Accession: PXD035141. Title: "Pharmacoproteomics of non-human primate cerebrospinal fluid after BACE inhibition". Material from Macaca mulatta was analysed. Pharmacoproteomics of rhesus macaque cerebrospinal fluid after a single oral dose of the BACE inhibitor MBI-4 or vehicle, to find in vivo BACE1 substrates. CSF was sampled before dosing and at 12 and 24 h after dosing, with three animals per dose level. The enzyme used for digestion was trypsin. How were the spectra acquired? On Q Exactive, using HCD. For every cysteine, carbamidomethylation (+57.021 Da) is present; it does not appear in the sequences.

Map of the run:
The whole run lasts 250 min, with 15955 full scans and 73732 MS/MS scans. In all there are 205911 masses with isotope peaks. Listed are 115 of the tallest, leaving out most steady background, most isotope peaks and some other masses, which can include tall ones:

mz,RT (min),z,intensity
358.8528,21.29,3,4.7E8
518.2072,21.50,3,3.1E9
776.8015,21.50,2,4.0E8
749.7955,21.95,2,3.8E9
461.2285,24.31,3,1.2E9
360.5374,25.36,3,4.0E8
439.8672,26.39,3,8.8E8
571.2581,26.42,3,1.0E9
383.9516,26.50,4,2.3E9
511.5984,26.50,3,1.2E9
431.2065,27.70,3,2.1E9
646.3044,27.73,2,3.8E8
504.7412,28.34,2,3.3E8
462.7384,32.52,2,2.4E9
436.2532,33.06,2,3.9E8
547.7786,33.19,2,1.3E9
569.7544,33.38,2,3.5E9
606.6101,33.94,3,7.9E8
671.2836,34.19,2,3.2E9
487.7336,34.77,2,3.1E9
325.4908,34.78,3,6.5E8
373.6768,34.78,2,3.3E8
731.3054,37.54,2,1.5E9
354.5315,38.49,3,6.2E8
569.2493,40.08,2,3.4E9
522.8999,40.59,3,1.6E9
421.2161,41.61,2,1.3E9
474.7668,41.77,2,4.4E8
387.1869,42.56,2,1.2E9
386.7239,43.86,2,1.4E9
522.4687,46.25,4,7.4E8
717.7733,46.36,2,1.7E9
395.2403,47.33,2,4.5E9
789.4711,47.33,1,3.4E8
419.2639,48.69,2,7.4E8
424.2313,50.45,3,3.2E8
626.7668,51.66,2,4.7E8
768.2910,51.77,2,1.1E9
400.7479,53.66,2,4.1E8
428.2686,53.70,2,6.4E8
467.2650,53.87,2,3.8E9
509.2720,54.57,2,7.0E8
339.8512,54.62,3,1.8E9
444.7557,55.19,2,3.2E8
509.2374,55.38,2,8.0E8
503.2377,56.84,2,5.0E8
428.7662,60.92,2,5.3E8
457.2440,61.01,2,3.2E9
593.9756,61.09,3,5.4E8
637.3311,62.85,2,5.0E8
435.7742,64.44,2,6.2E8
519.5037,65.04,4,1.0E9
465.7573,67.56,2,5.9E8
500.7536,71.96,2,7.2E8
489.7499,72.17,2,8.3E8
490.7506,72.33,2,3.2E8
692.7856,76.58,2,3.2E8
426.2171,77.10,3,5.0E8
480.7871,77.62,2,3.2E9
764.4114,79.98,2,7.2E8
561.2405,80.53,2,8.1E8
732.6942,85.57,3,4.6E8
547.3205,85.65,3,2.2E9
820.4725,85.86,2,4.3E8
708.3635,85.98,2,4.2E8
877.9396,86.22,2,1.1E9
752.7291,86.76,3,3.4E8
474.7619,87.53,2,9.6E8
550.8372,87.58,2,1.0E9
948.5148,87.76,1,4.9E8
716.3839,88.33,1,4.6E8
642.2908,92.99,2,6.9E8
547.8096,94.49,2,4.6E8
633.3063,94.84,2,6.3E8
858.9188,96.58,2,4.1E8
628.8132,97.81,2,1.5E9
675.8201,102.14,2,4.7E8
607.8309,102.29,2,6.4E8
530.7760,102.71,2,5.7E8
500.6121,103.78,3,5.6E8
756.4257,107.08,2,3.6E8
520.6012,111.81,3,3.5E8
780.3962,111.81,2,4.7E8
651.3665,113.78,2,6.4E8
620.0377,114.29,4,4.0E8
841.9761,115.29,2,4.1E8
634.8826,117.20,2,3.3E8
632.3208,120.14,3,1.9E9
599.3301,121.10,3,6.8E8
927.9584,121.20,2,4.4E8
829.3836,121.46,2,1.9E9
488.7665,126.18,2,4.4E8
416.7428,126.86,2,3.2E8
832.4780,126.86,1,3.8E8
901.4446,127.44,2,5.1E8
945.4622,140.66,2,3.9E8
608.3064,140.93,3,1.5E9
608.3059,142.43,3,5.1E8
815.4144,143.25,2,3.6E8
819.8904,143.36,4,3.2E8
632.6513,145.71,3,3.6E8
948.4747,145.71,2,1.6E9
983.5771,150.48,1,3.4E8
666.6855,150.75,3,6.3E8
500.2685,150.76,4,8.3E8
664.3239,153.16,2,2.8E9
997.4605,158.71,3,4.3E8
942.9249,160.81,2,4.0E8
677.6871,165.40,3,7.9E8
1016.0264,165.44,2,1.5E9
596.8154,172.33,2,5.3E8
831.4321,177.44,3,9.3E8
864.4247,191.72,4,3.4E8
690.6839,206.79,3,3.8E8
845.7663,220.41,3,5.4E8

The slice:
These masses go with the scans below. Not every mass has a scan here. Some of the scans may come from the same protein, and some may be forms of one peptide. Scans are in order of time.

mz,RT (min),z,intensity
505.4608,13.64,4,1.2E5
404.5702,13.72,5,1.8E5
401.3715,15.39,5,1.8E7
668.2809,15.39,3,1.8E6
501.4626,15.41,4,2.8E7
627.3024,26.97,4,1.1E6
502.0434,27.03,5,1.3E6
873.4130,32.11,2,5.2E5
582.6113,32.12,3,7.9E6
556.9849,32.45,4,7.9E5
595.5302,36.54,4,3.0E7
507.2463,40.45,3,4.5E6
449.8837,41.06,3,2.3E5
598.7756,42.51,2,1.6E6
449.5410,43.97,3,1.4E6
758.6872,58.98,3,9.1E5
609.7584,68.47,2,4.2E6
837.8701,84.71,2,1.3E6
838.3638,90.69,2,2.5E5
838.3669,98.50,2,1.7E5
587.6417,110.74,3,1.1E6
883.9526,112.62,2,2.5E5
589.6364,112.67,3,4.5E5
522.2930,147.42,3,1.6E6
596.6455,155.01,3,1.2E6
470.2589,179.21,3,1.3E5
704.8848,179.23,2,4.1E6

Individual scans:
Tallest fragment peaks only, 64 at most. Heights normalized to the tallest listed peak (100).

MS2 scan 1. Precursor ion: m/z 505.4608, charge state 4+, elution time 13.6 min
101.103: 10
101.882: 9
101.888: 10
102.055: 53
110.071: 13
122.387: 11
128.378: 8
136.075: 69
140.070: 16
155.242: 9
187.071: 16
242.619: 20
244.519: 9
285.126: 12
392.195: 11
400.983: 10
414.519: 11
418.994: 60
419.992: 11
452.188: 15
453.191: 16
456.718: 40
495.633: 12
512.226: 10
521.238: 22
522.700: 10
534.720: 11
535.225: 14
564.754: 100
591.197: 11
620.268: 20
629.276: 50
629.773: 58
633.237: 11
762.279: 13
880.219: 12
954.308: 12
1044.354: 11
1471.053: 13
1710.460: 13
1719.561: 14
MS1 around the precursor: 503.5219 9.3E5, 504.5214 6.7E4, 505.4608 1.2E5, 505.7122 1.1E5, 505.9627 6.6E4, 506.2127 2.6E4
Proposed peptide: M[Oxidation]AHGYGEESEEERGHER (good)
Peak annotations: 102.055 imm(E) | 110.071 imm(H) | 136.075 imm(Y) | 187.071 int GE | 392.195 y6++ | 456.718 y7++ | 512.226 y8-H2O++ | 521.238 y8++ | 564.754 y9++ | 620.268 y10-H2O++ | 629.276 y10++ | 629.773 y10++ isotope | 633.237 b6+ | 762.279 b7+

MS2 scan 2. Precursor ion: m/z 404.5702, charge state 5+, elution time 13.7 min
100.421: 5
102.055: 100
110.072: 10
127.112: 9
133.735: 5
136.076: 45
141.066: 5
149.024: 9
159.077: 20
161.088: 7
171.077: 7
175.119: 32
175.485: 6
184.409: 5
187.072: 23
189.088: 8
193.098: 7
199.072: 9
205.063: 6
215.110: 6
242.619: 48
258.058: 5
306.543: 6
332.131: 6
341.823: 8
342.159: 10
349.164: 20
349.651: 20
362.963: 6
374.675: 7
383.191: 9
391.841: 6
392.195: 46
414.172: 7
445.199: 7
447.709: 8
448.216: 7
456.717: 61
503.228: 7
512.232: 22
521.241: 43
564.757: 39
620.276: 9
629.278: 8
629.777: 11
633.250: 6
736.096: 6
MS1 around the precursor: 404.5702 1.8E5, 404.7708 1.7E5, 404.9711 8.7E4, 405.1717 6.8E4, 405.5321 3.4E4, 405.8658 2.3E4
Same neutral mass as scan 1, at another charge and at about the same time. The peaks in common include scan 1's b6+, y6++, y7++, y8++, y9++ and y10++.
Proposed peptide: M[Oxidation]AHGYGEESEEERGHER (good)
Peak annotations: 102.055 imm(E) | 110.072 imm(H) | 136.076 imm(Y) | 159.077 int GE-CO | 175.119 y1+ | 187.072 int GE | 349.164 b4-CH4SO+ | 383.191 y6-H2O++ | 392.195 y6++ | 447.709 y7-H2O++ | 456.717 y7++ | 512.232 y8-H2O++ | 521.241 y8++ | 564.757 y9++ | 620.276 y10-H2O++ | 629.278 y10++ | 629.777 y10++ isotope | 633.250 b6+

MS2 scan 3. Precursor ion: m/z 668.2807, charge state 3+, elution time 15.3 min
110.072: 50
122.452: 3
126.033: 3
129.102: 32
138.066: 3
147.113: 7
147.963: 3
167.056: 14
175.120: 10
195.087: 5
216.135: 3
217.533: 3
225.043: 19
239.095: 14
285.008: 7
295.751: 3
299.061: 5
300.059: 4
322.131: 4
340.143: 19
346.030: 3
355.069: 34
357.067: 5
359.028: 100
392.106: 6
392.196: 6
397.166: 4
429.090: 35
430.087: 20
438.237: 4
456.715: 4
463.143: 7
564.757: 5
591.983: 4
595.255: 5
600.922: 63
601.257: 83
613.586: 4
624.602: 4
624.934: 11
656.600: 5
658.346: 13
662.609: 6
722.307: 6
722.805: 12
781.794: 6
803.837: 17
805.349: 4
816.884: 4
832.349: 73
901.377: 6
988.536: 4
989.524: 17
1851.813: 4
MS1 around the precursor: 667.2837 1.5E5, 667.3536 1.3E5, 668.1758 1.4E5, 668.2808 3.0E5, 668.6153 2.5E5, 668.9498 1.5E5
Against scan 1, the neutral mass is about 15.99 Da lighter. Recurring here: that scan's y6++, y7++ and y9++.
Proposed peptide: MAHGYGEESEEERGHER (good)
Peak annotations: 110.072 imm(H) | 175.120 y1+ | 322.131 b3-H2O+ | 340.143 b3+ | 392.196 y6++ | 397.166 b4+ | 456.715 y7++ | 564.757 y9++ | 600.922 y15+++ | 601.257 y15+++ isotope | 624.602 y16+++ | 662.609 prec-NH3+++ | 722.307 y12++ | 803.837 y13++ | 832.349 y14++

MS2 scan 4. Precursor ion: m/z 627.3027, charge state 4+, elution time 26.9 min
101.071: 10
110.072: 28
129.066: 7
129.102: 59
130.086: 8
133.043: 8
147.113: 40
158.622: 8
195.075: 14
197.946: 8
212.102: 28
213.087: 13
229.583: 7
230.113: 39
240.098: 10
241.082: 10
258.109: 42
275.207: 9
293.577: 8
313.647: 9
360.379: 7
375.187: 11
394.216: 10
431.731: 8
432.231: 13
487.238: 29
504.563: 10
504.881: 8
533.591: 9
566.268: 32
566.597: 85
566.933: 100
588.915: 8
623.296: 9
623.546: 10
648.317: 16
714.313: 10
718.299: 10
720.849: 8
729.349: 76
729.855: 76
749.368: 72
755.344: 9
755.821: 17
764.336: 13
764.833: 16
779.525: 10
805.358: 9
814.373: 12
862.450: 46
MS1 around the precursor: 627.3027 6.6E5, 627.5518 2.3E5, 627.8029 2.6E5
Proposed peptide: QETENEKDRADQTVLTEDEKK (good)
Peak annotations: 101.071 a1+ | 129.102 y1-H2O+ | 130.086 y1-NH3+ | 147.113 y1+ | 230.113 a2+ | 240.098 b2-H2O+ | 241.082 b2-NH3+ | 258.109 b2+ | 275.207 y2+ | 375.187 y6++ | 431.731 y7++ | 648.317 y5+ | 749.368 y6+ | 764.336 b13-H2O++ | 764.833 b13-NH3++ | 862.450 y7+

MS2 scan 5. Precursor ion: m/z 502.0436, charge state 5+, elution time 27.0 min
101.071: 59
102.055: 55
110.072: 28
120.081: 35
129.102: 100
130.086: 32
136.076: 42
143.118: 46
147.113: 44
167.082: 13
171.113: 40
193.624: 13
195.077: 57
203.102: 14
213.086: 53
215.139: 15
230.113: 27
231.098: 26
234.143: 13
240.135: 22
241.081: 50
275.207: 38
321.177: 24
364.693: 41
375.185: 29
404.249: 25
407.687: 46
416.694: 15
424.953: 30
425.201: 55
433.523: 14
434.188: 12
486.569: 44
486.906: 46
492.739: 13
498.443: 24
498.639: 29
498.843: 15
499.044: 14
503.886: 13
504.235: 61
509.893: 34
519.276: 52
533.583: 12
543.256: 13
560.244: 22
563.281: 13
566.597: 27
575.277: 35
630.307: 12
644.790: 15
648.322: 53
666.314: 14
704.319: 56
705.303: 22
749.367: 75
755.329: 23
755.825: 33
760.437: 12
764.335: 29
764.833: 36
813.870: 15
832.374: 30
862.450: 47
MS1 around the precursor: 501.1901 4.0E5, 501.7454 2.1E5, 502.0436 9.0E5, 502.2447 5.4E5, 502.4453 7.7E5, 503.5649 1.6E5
The same neutral mass as scan 4, at another charge and at about the same time. The peaks in common include scan 4's y1+, y2+, y5+, y6+, y6++ and y7+.
Proposed peptide: QETENEKDRADQTVLTEDEKK (good)
Peak annotations: 101.071 a1+ | 102.055 imm(E) | 129.102 y1-H2O+ | 130.086 y1-NH3+ | 147.113 y1+ | 193.624 y3-H2O++ | 230.113 a2+ | 241.081 b2-NH3+ | 275.207 y2+ | 321.177 y8+++ | 375.185 y6++ | 404.249 y3+ | 498.443 prec-H2O^5 | 498.639 prec-NH3^5 | 498.843 prec-NH3^5 isotope | 499.044 prec-NH3^5 2nd isotope | 519.276 y4+ | 630.307 y5-H2O+ | 648.322 y5+ | 749.367 y6+ | 764.335 b13-H2O++ | 764.833 b13-NH3++ | 813.870 b14-H2O++ | 862.450 y7+

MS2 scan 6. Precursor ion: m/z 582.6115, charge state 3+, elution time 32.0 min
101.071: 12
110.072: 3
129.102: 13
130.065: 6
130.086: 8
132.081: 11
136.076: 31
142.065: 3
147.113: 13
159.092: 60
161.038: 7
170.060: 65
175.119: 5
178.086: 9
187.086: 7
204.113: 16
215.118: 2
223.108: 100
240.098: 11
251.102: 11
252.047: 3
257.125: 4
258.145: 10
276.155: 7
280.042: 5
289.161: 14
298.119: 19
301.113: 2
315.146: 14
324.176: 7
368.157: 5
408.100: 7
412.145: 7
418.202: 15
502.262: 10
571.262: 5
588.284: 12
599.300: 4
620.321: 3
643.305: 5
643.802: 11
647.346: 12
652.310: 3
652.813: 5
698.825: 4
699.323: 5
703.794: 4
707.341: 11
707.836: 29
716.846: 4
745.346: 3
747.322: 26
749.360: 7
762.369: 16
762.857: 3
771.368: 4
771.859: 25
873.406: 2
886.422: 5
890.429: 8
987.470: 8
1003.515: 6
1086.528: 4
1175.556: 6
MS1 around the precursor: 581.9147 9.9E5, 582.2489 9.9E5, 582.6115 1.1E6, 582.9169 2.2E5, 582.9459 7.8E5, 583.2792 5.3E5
Proposed peptide: WQQQGDLQDTKENR (firm)
Peak annotations: 101.071 imm(Q) | 159.092 imm(W) | 175.119 y1+ | 289.161 y2+ | 298.119 b2-NH3+ | 301.113 int QGD | 315.146 b2+ | 324.176 y5++ | 418.202 y3+ | 502.262 y8++ | 571.262 b4+ | 588.284 y10++ | 643.305 y11-H2O++ | 643.802 y11-NH3++ | 647.346 y5+ | 652.310 y11++ | 707.341 y12-H2O++ | 707.836 y12-NH3++ | 745.346 y6-NH3+ | 762.369 y6+ | 771.368 y13-H2O++ | 771.859 y13-NH3++ | 873.406 y7-NH3+ | 890.429 y7+ | 1003.515 y8+ | 1175.556 y10+

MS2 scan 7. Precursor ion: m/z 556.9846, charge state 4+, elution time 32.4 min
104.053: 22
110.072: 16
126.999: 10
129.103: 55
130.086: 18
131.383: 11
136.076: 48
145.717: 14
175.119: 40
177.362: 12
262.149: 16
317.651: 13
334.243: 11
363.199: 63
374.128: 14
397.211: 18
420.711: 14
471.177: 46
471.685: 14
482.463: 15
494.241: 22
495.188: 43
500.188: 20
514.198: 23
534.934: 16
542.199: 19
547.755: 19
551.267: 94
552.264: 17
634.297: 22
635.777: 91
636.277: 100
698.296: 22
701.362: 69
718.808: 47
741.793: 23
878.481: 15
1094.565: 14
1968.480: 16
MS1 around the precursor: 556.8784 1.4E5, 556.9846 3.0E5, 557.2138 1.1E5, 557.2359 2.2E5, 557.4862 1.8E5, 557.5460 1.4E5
Proposed peptide: KEDSCQLGHSAGPCM[Oxidation]GMTSR (good)
Peak annotations: 104.053 imm(M) | 110.072 imm(H) | 175.119 y1+ | 262.149 y2+ | 363.199 y3+ | 494.241 y4+ | 551.267 y5+ | 634.297 y6-CH4SO+ | 635.777 b12++ | 636.277 b12++ isotope | 698.296 y6+

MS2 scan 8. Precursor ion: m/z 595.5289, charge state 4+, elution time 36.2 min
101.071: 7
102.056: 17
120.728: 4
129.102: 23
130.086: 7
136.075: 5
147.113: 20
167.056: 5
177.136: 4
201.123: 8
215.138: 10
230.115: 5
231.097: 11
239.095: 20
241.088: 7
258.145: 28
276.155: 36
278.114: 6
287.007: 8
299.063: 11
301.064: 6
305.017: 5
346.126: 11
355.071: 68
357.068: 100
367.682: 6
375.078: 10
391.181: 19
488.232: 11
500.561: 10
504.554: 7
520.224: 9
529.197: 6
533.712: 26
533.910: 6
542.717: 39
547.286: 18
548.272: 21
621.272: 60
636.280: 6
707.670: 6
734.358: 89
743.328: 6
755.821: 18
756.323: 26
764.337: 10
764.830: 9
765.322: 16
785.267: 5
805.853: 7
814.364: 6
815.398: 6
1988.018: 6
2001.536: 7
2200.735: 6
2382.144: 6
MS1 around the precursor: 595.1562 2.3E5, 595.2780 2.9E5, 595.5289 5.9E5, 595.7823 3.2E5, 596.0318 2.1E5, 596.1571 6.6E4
Proposed peptide: QETENEKDRADQTVLTEDEK as its M+1 isotope (good)
Peak annotations: 101.071 a1+ | 102.056 imm(E) | 129.102 y1-H2O+ | 130.086 y1-NH3+ | 147.113 y1+ | 230.115 a2+ | 258.145 y2-H2O+ | 276.155 y2+ | 346.126 int TED | 367.682 y6++ | 391.181 y3+ | 520.224 y4+ | 621.272 y5+ | 707.670 y18+++ | 734.358 y6+ | 764.337 b13-H2O++ | 764.830 b13-NH3++ | 814.364 b14-NH3++

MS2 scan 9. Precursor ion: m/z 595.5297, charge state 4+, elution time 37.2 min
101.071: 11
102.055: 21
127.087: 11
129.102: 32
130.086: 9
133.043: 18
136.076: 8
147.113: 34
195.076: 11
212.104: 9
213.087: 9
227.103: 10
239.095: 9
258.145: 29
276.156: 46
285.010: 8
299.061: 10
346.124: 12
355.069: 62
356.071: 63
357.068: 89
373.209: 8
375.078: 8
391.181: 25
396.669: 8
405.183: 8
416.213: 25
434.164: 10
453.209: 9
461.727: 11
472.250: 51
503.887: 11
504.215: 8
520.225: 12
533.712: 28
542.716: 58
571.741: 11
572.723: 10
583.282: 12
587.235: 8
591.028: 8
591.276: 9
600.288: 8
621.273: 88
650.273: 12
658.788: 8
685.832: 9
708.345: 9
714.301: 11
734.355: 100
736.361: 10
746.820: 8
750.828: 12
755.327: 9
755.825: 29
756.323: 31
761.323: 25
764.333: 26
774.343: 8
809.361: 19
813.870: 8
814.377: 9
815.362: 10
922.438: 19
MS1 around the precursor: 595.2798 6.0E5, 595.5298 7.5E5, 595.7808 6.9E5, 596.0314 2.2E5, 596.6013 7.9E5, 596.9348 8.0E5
Proposed peptide: QETENEKDRADQTVLTEDEK as its M+1 isotope (good)
Peak annotations: 101.071 a1+ | 102.055 imm(E) | 129.102 y1-H2O+ | 130.086 y1-NH3+ | 147.113 y1+ | 258.145 y2-H2O+ | 276.156 y2+ | 346.124 int TED | 391.181 y3+ | 520.225 y4+ | 591.028 prec-NH3++++ | 591.276 prec-NH3++++ isotope | 621.273 y5+ | 650.273 b11-NH3++ | 658.788 b11++ | 714.301 b12-NH3++ | 734.355 y6+ | 764.333 b13-H2O++ | 813.870 b14-H2O++ | 814.377 b14-H2O++ isotope

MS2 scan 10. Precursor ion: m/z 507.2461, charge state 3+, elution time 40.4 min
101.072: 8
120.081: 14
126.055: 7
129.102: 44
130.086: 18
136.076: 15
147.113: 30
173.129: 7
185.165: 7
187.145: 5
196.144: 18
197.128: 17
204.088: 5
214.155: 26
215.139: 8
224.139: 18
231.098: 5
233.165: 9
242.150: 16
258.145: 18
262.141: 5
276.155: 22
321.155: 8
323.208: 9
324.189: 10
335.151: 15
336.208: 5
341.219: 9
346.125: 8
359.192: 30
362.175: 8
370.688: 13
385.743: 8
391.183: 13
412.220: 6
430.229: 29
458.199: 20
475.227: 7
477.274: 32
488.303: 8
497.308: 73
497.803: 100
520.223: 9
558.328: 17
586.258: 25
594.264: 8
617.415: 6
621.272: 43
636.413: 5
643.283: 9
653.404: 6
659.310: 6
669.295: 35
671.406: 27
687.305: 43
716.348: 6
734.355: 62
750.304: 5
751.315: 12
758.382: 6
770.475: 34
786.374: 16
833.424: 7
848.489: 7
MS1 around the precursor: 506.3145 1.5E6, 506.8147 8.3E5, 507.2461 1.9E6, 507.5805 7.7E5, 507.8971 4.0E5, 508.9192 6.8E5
Proposed peptide: DRADQTVLTEDEK (firm)
Peak annotations: 101.072 imm(Q) | 129.102 y1-H2O+ | 130.086 y1-NH3+ | 147.113 y1+ | 258.145 y2-H2O+ | 276.155 y2+ | 335.151 b6-H2O++ | 346.125 int TED | 391.183 y3+ | 458.199 b4+ | 520.223 y4+ | 586.258 b5+ | 621.272 y5+ | 659.310 a6+ | 669.295 b6-H2O+ | 687.305 b6+ | 716.348 y6-H2O+ | 734.355 y6+ | 758.382 a7+ | 786.374 b7+ | 833.424 y7+
Probable second peptide in the scan: QLVLKAPDK [z=2] - 242.150 b2+ | 262.141 y2+ | 341.219 b3+ | 359.192 y3+ | 430.229 y4+ | 558.328 y5+ | 671.406 y6+ | 770.475 y7+

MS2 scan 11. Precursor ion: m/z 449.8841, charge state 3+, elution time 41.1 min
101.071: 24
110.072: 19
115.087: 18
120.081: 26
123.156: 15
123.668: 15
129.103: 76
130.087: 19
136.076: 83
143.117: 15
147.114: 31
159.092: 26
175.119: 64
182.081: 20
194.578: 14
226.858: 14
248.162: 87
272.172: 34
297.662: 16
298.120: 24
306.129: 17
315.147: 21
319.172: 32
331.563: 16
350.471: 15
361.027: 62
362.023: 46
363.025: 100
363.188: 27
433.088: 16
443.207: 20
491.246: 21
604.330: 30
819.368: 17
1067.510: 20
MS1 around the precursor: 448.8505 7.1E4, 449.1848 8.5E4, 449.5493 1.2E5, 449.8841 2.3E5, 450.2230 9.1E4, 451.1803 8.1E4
Proposed peptide: WQQQGDLQDTK as its M+1 isotope (firm)
Peak annotations: 101.071 imm(Q) | 129.103 y1-H2O+ | 130.087 y1-NH3+ | 147.114 y1+ | 159.092 imm(W) | 248.162 y2+ | 298.120 b2-NH3+ | 315.147 b2+ | 363.188 y3+ | 443.207 b3+ | 491.246 y4+ | 604.330 y5+

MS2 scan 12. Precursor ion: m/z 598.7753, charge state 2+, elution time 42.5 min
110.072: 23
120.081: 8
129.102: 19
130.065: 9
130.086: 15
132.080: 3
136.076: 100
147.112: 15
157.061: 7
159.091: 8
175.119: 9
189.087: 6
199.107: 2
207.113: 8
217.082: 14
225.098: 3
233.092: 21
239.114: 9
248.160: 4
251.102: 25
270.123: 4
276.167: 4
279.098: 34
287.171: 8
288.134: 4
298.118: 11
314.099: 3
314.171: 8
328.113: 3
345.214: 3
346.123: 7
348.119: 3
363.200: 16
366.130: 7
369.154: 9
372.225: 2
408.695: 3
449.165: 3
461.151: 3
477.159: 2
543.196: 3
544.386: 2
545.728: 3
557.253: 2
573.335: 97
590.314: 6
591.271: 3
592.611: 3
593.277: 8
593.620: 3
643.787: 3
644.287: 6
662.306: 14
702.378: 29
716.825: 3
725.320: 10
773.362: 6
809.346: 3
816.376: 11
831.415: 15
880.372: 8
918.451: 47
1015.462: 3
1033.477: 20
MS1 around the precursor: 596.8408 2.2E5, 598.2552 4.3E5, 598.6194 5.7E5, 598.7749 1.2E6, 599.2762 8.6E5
Proposed peptide: YDSEEPISTR (firm)
Peak annotations: 136.076 imm(Y) | 175.119 y1+ | 189.087 int ST | 217.082 int SE | 251.102 a2+ | 276.167 y2+ | 279.098 b2+ | 287.171 y5++ | 328.113 int SEE-H2O | 346.123 int SEE | 348.119 b3-H2O+ | 363.200 y3+ | 366.130 b3+ | 461.151 int DSEE | 477.159 b4-H2O+ | 573.335 y5+ | 702.378 y6+ | 831.415 y7+ | 918.451 y8+ | 1015.462 y9-H2O+ | 1033.477 y9+

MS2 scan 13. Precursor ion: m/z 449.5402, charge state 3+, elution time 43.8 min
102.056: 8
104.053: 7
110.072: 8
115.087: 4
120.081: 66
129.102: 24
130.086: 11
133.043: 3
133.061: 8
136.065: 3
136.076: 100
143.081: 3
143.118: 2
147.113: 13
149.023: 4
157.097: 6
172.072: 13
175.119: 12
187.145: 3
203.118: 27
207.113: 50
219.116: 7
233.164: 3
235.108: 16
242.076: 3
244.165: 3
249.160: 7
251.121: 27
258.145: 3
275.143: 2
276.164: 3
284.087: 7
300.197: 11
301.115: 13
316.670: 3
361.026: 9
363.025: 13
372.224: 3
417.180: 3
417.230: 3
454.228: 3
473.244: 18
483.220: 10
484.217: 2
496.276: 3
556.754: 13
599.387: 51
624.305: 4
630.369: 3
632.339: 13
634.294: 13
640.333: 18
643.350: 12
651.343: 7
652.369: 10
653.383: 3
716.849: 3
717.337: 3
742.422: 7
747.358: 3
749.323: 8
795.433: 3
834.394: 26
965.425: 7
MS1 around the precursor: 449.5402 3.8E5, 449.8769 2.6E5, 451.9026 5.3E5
Proposed peptide: AYFMSDAREEK (firm)
Peak annotations: 102.056 imm(E) | 104.053 imm(M) | 120.081 imm(F) | 129.102 y1-H2O+ | 130.086 y1-NH3+ | 136.076 imm(Y) | 147.113 y1+ | 207.113 a2+ | 235.108 b2+ | 258.145 y2-H2O+ | 316.670 y5++ | 483.220 y8++ | 556.754 y9++ | 632.339 y5+ | 747.358 y6+ | 834.394 y7+ | 965.425 y8+

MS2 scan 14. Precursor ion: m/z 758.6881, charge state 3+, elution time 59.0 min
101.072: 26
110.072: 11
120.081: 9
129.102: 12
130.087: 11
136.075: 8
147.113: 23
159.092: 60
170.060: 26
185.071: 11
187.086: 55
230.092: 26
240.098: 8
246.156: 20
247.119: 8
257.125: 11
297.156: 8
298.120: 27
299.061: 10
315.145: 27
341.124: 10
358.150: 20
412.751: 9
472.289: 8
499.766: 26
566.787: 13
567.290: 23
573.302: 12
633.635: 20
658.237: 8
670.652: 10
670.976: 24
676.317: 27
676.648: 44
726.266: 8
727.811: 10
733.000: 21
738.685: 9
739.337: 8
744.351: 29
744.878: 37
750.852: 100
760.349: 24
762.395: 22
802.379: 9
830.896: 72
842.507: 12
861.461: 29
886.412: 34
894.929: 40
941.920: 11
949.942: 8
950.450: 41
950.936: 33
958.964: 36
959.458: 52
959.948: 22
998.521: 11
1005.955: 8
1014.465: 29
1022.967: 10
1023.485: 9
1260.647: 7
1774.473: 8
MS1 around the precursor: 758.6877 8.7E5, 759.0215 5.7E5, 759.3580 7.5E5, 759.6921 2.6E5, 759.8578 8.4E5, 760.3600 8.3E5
Proposed peptide: [Carbamyl]-WQQQGDLQDTKENREEAR (tentative)
Peak annotations: 101.072 imm(Q) | 159.092 imm(W) | 230.092 b1+ | 246.156 y2+ | 257.125 int QQ | 341.124 b2-NH3+ | 358.150 b2+ | 566.787 y9++ | 744.878 y12++ | 750.852 b12++ | 802.379 y13++ | 830.896 y14++ | 886.412 y7-NH3+ | 894.929 y15++ | 941.920 b15-NH3++ | 949.942 y16-H2O++ | 950.450 b15++ | 958.964 y16++ | 959.458 y16++ isotope | 1005.955 b16-H2O++ | 1014.465 y17-NH3++ | 1022.967 y17++

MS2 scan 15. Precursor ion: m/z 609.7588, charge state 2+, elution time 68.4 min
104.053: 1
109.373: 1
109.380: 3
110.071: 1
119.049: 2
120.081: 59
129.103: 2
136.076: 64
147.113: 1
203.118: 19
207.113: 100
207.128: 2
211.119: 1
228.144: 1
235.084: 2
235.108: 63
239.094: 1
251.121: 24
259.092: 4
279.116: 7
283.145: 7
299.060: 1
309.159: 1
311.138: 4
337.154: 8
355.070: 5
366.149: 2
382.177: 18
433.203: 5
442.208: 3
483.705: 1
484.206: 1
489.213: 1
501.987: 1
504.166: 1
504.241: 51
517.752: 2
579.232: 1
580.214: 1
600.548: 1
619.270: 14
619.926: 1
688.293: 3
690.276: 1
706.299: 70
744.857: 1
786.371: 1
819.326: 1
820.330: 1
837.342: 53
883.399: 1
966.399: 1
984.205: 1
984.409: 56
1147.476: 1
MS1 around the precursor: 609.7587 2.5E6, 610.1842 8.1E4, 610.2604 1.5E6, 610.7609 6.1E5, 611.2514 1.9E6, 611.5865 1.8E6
Relative to scan 13, the neutral mass is about 128.10 Da lighter. Recurring here: scan 13's b2+. Shifted by that mass: scan 13's y5+ to 504.241 (y4+ here), y6+ to 619.270 (y5+ here), y7+ to 706.299 (y6+ here), y8+ to 837.342 (y7+ here).
Proposed peptide: AYFMSDAREE (firm)
Peak annotations: 104.053 imm(M) | 120.081 imm(F) | 136.076 imm(Y) | 207.113 a2+ | 228.144 int AR | 235.108 b2+ | 251.121 int FM-CO | 259.092 y2-H2O+ | 279.116 int FM | 283.145 int YF-CO | 311.138 int YF | 366.149 int FMS | 382.177 b3+ | 433.203 y3+ | 483.705 y8-H2O++ | 504.241 y4+ | 619.270 y5+ | 688.293 y6-H2O+ | 706.299 y6+ | 819.326 y7-H2O+ | 837.342 y7+ | 966.399 y8-H2O+ | 984.409 y8+ | 1147.476 y9+

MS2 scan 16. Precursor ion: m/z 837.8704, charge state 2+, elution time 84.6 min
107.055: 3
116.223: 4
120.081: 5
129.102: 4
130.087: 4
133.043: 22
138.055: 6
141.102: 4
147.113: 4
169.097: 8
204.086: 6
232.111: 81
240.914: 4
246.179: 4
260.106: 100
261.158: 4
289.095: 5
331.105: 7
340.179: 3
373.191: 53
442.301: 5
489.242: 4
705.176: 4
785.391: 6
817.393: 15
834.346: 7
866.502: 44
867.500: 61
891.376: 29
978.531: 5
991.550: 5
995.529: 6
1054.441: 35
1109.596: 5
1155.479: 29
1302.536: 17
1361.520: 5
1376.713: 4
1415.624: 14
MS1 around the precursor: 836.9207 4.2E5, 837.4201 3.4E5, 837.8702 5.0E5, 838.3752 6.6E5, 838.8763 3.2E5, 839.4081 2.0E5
Proposed peptide: CVLFTYGGCQGNGNK (firm)
Peak annotations: 120.081 imm(F) | 129.102 y1-H2O+ | 130.087 y1-NH3+ | 133.043 a1+ | 147.113 y1+ | 232.111 a2+ | 260.106 b2+ | 261.158 y2+ | 289.095 int CQ | 373.191 b3+ | 489.242 y5+ | 834.346 y8+ | 891.376 y9+ | 1054.441 y10+ | 1155.479 y11+ | 1302.536 y12+ | 1415.624 y13+

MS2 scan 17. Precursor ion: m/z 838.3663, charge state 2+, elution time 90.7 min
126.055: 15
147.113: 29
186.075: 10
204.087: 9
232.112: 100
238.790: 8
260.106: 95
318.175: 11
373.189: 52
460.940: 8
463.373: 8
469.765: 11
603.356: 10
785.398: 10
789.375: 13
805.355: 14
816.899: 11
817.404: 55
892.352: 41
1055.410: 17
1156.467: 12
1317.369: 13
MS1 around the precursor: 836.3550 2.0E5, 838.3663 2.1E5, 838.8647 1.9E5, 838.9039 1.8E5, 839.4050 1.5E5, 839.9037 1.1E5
Compared with scan 16, the neutral mass is about 0.99 Da heavier. The peaks in common include scan 16's b2+, b3+ and y1+. Shifted by that mass: that scan's y9+ to 892.352, y10+ to 1055.410, y11+ to 1156.467.
Proposed peptide: CVLFTYGGCQGN[Deamidated]GNK (good)
Peak annotations: 147.113 y1+ | 232.112 a2+ | 260.106 b2+ | 318.175 y3+ | 373.189 b3+ | 892.352 y9+ | 1055.410 y10+ | 1156.467 y11+

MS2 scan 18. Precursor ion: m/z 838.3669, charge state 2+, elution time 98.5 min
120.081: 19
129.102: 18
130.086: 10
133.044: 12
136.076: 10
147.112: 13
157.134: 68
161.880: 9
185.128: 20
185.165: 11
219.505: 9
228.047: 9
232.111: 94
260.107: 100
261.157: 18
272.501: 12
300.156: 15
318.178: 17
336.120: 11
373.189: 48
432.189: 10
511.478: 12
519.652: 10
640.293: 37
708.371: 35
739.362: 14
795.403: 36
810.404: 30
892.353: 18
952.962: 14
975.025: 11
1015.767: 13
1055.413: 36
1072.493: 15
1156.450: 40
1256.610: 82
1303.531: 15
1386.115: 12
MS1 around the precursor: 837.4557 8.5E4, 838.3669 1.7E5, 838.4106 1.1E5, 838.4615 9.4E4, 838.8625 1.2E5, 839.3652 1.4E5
The same precursor as scan 17, but 8 min later. Recurring here: scan 17's b2+, b3+, y1+, y3+, y9+, y10+ and y11+.
Proposed peptide: CVLFTYGGCQGN[Deamidated]GNK (good)
Peak annotations: 120.081 imm(F) | 129.102 y1-H2O+ | 130.086 y1-NH3+ | 133.044 a1+ | 136.076 imm(Y) | 147.112 y1+ | 232.111 a2+ | 260.107 b2+ | 261.157 y2+ | 318.178 y3+ | 373.189 b3+ | 892.353 y9+ | 1055.413 y10+ | 1156.450 y11+ | 1303.531 y12+

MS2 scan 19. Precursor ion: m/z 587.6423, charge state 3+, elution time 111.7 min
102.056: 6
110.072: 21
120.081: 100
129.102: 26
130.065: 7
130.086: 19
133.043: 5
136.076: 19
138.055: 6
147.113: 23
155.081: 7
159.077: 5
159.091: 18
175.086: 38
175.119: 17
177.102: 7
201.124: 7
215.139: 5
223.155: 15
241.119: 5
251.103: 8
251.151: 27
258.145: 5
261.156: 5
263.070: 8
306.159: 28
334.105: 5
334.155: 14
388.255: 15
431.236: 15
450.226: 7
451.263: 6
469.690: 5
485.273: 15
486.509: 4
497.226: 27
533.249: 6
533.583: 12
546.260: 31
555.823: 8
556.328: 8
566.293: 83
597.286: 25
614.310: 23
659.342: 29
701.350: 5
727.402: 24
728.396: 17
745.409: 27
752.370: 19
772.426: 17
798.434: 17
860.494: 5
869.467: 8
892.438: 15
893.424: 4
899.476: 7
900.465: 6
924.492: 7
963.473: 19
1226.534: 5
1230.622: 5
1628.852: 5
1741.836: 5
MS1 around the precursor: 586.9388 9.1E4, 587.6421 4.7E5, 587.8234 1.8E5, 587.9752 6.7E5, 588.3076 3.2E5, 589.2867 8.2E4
Proposed peptide: KELENLAAM[Oxidation]DLELQK (firm)
Peak annotations: 102.056 imm(E) | 129.102 y1-H2O+ | 130.086 y1-NH3+ | 147.113 y1+ | 241.119 b2-NH3+ | 258.145 b2+ | 334.105 int AM[Oxidation]D | 388.255 y3+ | 597.286 b5-NH3+ | 614.310 b5+ | 727.402 b6+ | 728.396 y6-NH3+ | 745.409 y6+ | 798.434 b7+ | 869.467 b8+ | 892.438 y7+ | 899.476 y8-CH4SO+ | 963.473 y8+

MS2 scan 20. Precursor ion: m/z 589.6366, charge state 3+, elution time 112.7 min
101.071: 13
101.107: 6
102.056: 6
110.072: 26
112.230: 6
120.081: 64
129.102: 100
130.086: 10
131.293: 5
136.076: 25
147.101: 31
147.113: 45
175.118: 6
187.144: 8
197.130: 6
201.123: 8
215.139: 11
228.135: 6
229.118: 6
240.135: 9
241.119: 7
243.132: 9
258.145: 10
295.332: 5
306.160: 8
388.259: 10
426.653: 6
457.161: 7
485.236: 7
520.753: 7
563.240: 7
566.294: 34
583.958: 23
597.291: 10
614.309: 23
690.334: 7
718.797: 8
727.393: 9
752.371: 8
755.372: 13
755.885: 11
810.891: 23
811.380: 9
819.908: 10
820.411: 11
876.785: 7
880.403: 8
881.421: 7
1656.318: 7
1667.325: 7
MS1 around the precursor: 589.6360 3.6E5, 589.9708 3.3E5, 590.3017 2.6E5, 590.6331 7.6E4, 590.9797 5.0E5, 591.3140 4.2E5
Against scan 19, this peptide measures about 5.98 Da heavier. Shared peaks include that scan's b2+, b5+, b6+, y1+ and y3+.
Proposed peptide: KELENLAAMDLELQK with a sodium ion in place of a proton (+21.982 Da) (unlocalised) (good)
Peak annotations: 101.071 imm(Q) | 101.107 a1+ | 102.056 imm(E) | 129.102 y1-H2O+ | 130.086 y1-NH3+ | 147.113 y1+ | 240.135 b2-H2O+ | 241.119 b2-NH3+ | 258.145 b2+ | 388.259 y3+ | 485.236 y8++ | 520.753 y9++ | 583.958 prec-NH3+++ | 597.291 b5-NH3+ | 614.309 b5+ | 690.334 b12++ | 727.393 b6+ | 755.372 y13++ | 810.891 b14++ | 811.380 y14-NH3++ | 819.908 y14++ | 820.411 y14++ isotope | 881.421 y7-NH3+

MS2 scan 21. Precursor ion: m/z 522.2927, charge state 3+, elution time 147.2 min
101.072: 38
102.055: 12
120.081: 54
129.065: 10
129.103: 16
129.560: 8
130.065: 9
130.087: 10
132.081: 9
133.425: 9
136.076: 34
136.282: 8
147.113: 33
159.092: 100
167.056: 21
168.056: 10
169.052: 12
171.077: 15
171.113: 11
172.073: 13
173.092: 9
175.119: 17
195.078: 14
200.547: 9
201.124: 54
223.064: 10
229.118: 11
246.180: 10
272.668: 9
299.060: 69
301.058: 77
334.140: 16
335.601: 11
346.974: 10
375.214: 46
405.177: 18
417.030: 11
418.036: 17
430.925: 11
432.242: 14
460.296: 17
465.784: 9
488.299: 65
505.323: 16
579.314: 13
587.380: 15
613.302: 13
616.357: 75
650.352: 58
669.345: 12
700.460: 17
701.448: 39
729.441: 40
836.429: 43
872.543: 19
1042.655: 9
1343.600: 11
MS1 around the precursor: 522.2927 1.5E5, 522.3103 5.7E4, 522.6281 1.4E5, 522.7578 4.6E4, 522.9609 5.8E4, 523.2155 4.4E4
Proposed peptide: RAFIQLWAFDAVK (firm)
Peak annotations: 101.072 imm(Q) | 120.081 imm(F) | 129.103 y1-H2O+ | 130.087 y1-NH3+ | 147.113 y1+ | 159.092 imm(W) | 171.113 int AV | 246.180 y2+ | 334.140 int AFD | 375.214 b3+ | 405.177 int AFDA | 432.242 y4+ | 488.299 b4+ | 579.314 y5+ | 616.357 b5+ | 650.352 y6+ | 701.448 a6+ | 729.441 b6+ | 836.429 y7+

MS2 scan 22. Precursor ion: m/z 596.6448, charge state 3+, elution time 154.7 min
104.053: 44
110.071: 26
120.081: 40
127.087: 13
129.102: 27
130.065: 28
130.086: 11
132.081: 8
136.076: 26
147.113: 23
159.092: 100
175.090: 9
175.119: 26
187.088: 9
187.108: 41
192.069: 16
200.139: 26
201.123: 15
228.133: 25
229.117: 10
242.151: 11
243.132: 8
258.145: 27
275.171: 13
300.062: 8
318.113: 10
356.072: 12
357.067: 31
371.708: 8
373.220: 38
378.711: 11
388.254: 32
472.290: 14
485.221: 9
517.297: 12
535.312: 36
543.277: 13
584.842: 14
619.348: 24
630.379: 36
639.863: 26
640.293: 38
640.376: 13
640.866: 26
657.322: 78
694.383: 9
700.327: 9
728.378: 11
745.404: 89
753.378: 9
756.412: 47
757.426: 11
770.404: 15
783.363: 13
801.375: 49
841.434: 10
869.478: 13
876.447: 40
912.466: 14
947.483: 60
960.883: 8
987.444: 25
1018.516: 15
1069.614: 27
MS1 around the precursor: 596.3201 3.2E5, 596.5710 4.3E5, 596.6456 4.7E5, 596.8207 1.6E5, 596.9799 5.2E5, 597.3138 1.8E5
Compared with scan 19, the neutral mass is about 27.01 Da heavier. The peaks in common include that scan's y1+, y3+ and y6+.
Proposed peptide: [Carbamyl]-KELENLAAMDLELQK (fair)
Peak annotations: 104.053 imm(M) | 129.102 y1-H2O+ | 130.086 y1-NH3+ | 147.113 y1+ | 258.145 y2-NH3+ | 275.171 y2+ | 318.113 int AMD | 388.254 y3+ | 517.297 y4+ | 543.277 b4+ | 630.379 y5+ | 640.293 b5-NH3+ | 657.322 b5+ | 728.378 y6-NH3+ | 745.404 y6+ | 753.378 b6-NH3+ | 770.404 b6+ | 841.434 b7+ | 876.447 y7+ | 912.466 b8+ | 947.483 y8+ | 1018.516 y9+

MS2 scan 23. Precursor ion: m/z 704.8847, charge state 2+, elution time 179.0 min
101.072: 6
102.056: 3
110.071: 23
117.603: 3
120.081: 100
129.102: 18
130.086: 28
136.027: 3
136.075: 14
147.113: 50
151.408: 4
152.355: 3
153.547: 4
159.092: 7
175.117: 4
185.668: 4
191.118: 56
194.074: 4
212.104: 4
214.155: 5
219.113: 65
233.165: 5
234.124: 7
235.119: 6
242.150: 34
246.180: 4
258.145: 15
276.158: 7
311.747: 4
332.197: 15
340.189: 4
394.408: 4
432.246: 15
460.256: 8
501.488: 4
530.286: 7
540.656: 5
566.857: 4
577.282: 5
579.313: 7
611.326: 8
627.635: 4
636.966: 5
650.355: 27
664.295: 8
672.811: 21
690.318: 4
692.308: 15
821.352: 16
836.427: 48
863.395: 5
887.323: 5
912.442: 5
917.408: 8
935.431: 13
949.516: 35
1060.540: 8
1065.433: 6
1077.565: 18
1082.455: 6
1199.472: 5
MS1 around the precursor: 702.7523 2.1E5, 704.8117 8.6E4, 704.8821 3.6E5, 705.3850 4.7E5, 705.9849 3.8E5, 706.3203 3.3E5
Against scan 21, this peptide measures about 156.10 Da lighter. The peaks in common include that scan's y1+, y2+, y4+, y5+, y6+ and y7+. Shifted by that mass: that scan's b3+ to 219.113 (b2+ here), b4+ to 332.197 (b3+ here), b5+ to 460.256 (b4+ here).
Proposed peptide: AFIQLWAFDAVK (firm)
Peak annotations: 101.072 imm(Q) | 120.081 imm(F) | 129.102 y1-H2O+ | 130.086 y1-NH3+ | 147.113 y1+ | 159.092 imm(W) | 191.118 a2+ | 214.155 int IQ-CO | 219.113 b2+ | 242.150 int IQ | 246.180 y2+ | 332.197 b3+ | 432.246 y4+ | 460.256 b4+ | 530.286 y9-H2O++ | 579.313 y5+ | 650.355 y6+ | 836.427 y7+ | 949.516 y8+ | 1060.540 y9-NH3+ | 1077.565 y9+

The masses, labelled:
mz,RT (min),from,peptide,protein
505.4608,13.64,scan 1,M[Oxidation]AHGYGEESEEERGHER,CHGB
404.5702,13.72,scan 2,M[Oxidation]AHGYGEESEEERGHER,CHGB
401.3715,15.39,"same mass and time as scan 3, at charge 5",MAHGYGEESEEERGHER,CHGB
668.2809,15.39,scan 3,MAHGYGEESEEERGHER,CHGB
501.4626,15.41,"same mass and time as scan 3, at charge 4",MAHGYGEESEEERGHER,CHGB
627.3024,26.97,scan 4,QETENEKDRADQTVLTEDEKK,CHGB
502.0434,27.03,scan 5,QETENEKDRADQTVLTEDEKK,CHGB
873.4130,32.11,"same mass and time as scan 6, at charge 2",WQQQGDLQDTKENR,CHGB
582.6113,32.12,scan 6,WQQQGDLQDTKENR,CHGB
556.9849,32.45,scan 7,KEDSCQLGHSAGPCM[Oxidation]GMTSR,Protein AMBP (G7NG46)
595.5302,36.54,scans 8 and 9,QETENEKDRADQTVLTEDEK as its M+1 isotope,CHGB
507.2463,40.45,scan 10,DRADQTVLTEDEK,CHGB
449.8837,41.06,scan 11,WQQQGDLQDTK as its M+1 isotope,CHGB
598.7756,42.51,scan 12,YDSEEPISTR,CHGB
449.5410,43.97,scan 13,AYFMSDAREEK,CHGB
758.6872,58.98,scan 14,[Carbamyl]-WQQQGDLQDTKENREEAR (uncertain),"CHGB, if the peptide is right"
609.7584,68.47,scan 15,AYFMSDAREE,CHGB
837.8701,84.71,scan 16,CVLFTYGGCQGNGNK,Protein AMBP (G7NG46)
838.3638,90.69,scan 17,CVLFTYGGCQGN[Deamidated]GNK,Protein AMBP (G7NG46)
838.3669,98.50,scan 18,CVLFTYGGCQGN[Deamidated]GNK,Protein AMBP (G7NG46)
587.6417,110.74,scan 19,KELENLAAM[Oxidation]DLELQK,CHGB
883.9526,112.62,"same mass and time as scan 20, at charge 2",KELENLAAMDLELQK with a sodium ion in place of a proton (+21.982 Da); the site is not settled,CHGB
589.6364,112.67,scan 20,"KELENLAAMDLELQK plus a sodium ion in place of a proton (+21.982 Da), site not determined",CHGB
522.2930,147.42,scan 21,RAFIQLWAFDAVK,Protein AMBP (G7NG46)
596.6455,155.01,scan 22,[Carbamyl]-KELENLAAMDLELQK (uncertain),"CHGB, if the peptide is right"
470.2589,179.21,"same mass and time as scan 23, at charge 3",AFIQLWAFDAVK,Protein AMBP (G7NG46)
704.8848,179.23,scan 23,AFIQLWAFDAVK,Protein AMBP (G7NG46)

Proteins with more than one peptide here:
- Scans 1, 2, 3, 4, 5, 6, 8, 9, 10, 11, 12, 13, 15, 19 and 20: 10 peptides of Secretogranin-1 (CHGB, A0A5F8A667). These scans cover residues 450-466, 481-491, 536-549 and 677-721 of its 730 residues. Scans 14 and 22 may belong here too.
- Scans 7, 16, 17, 18, 21 and 23: 4 peptides of Protein AMBP (EGK_07399, G7NG46). These scans cover residues 227-246, 297-309 and 312-326 of its 352 residues.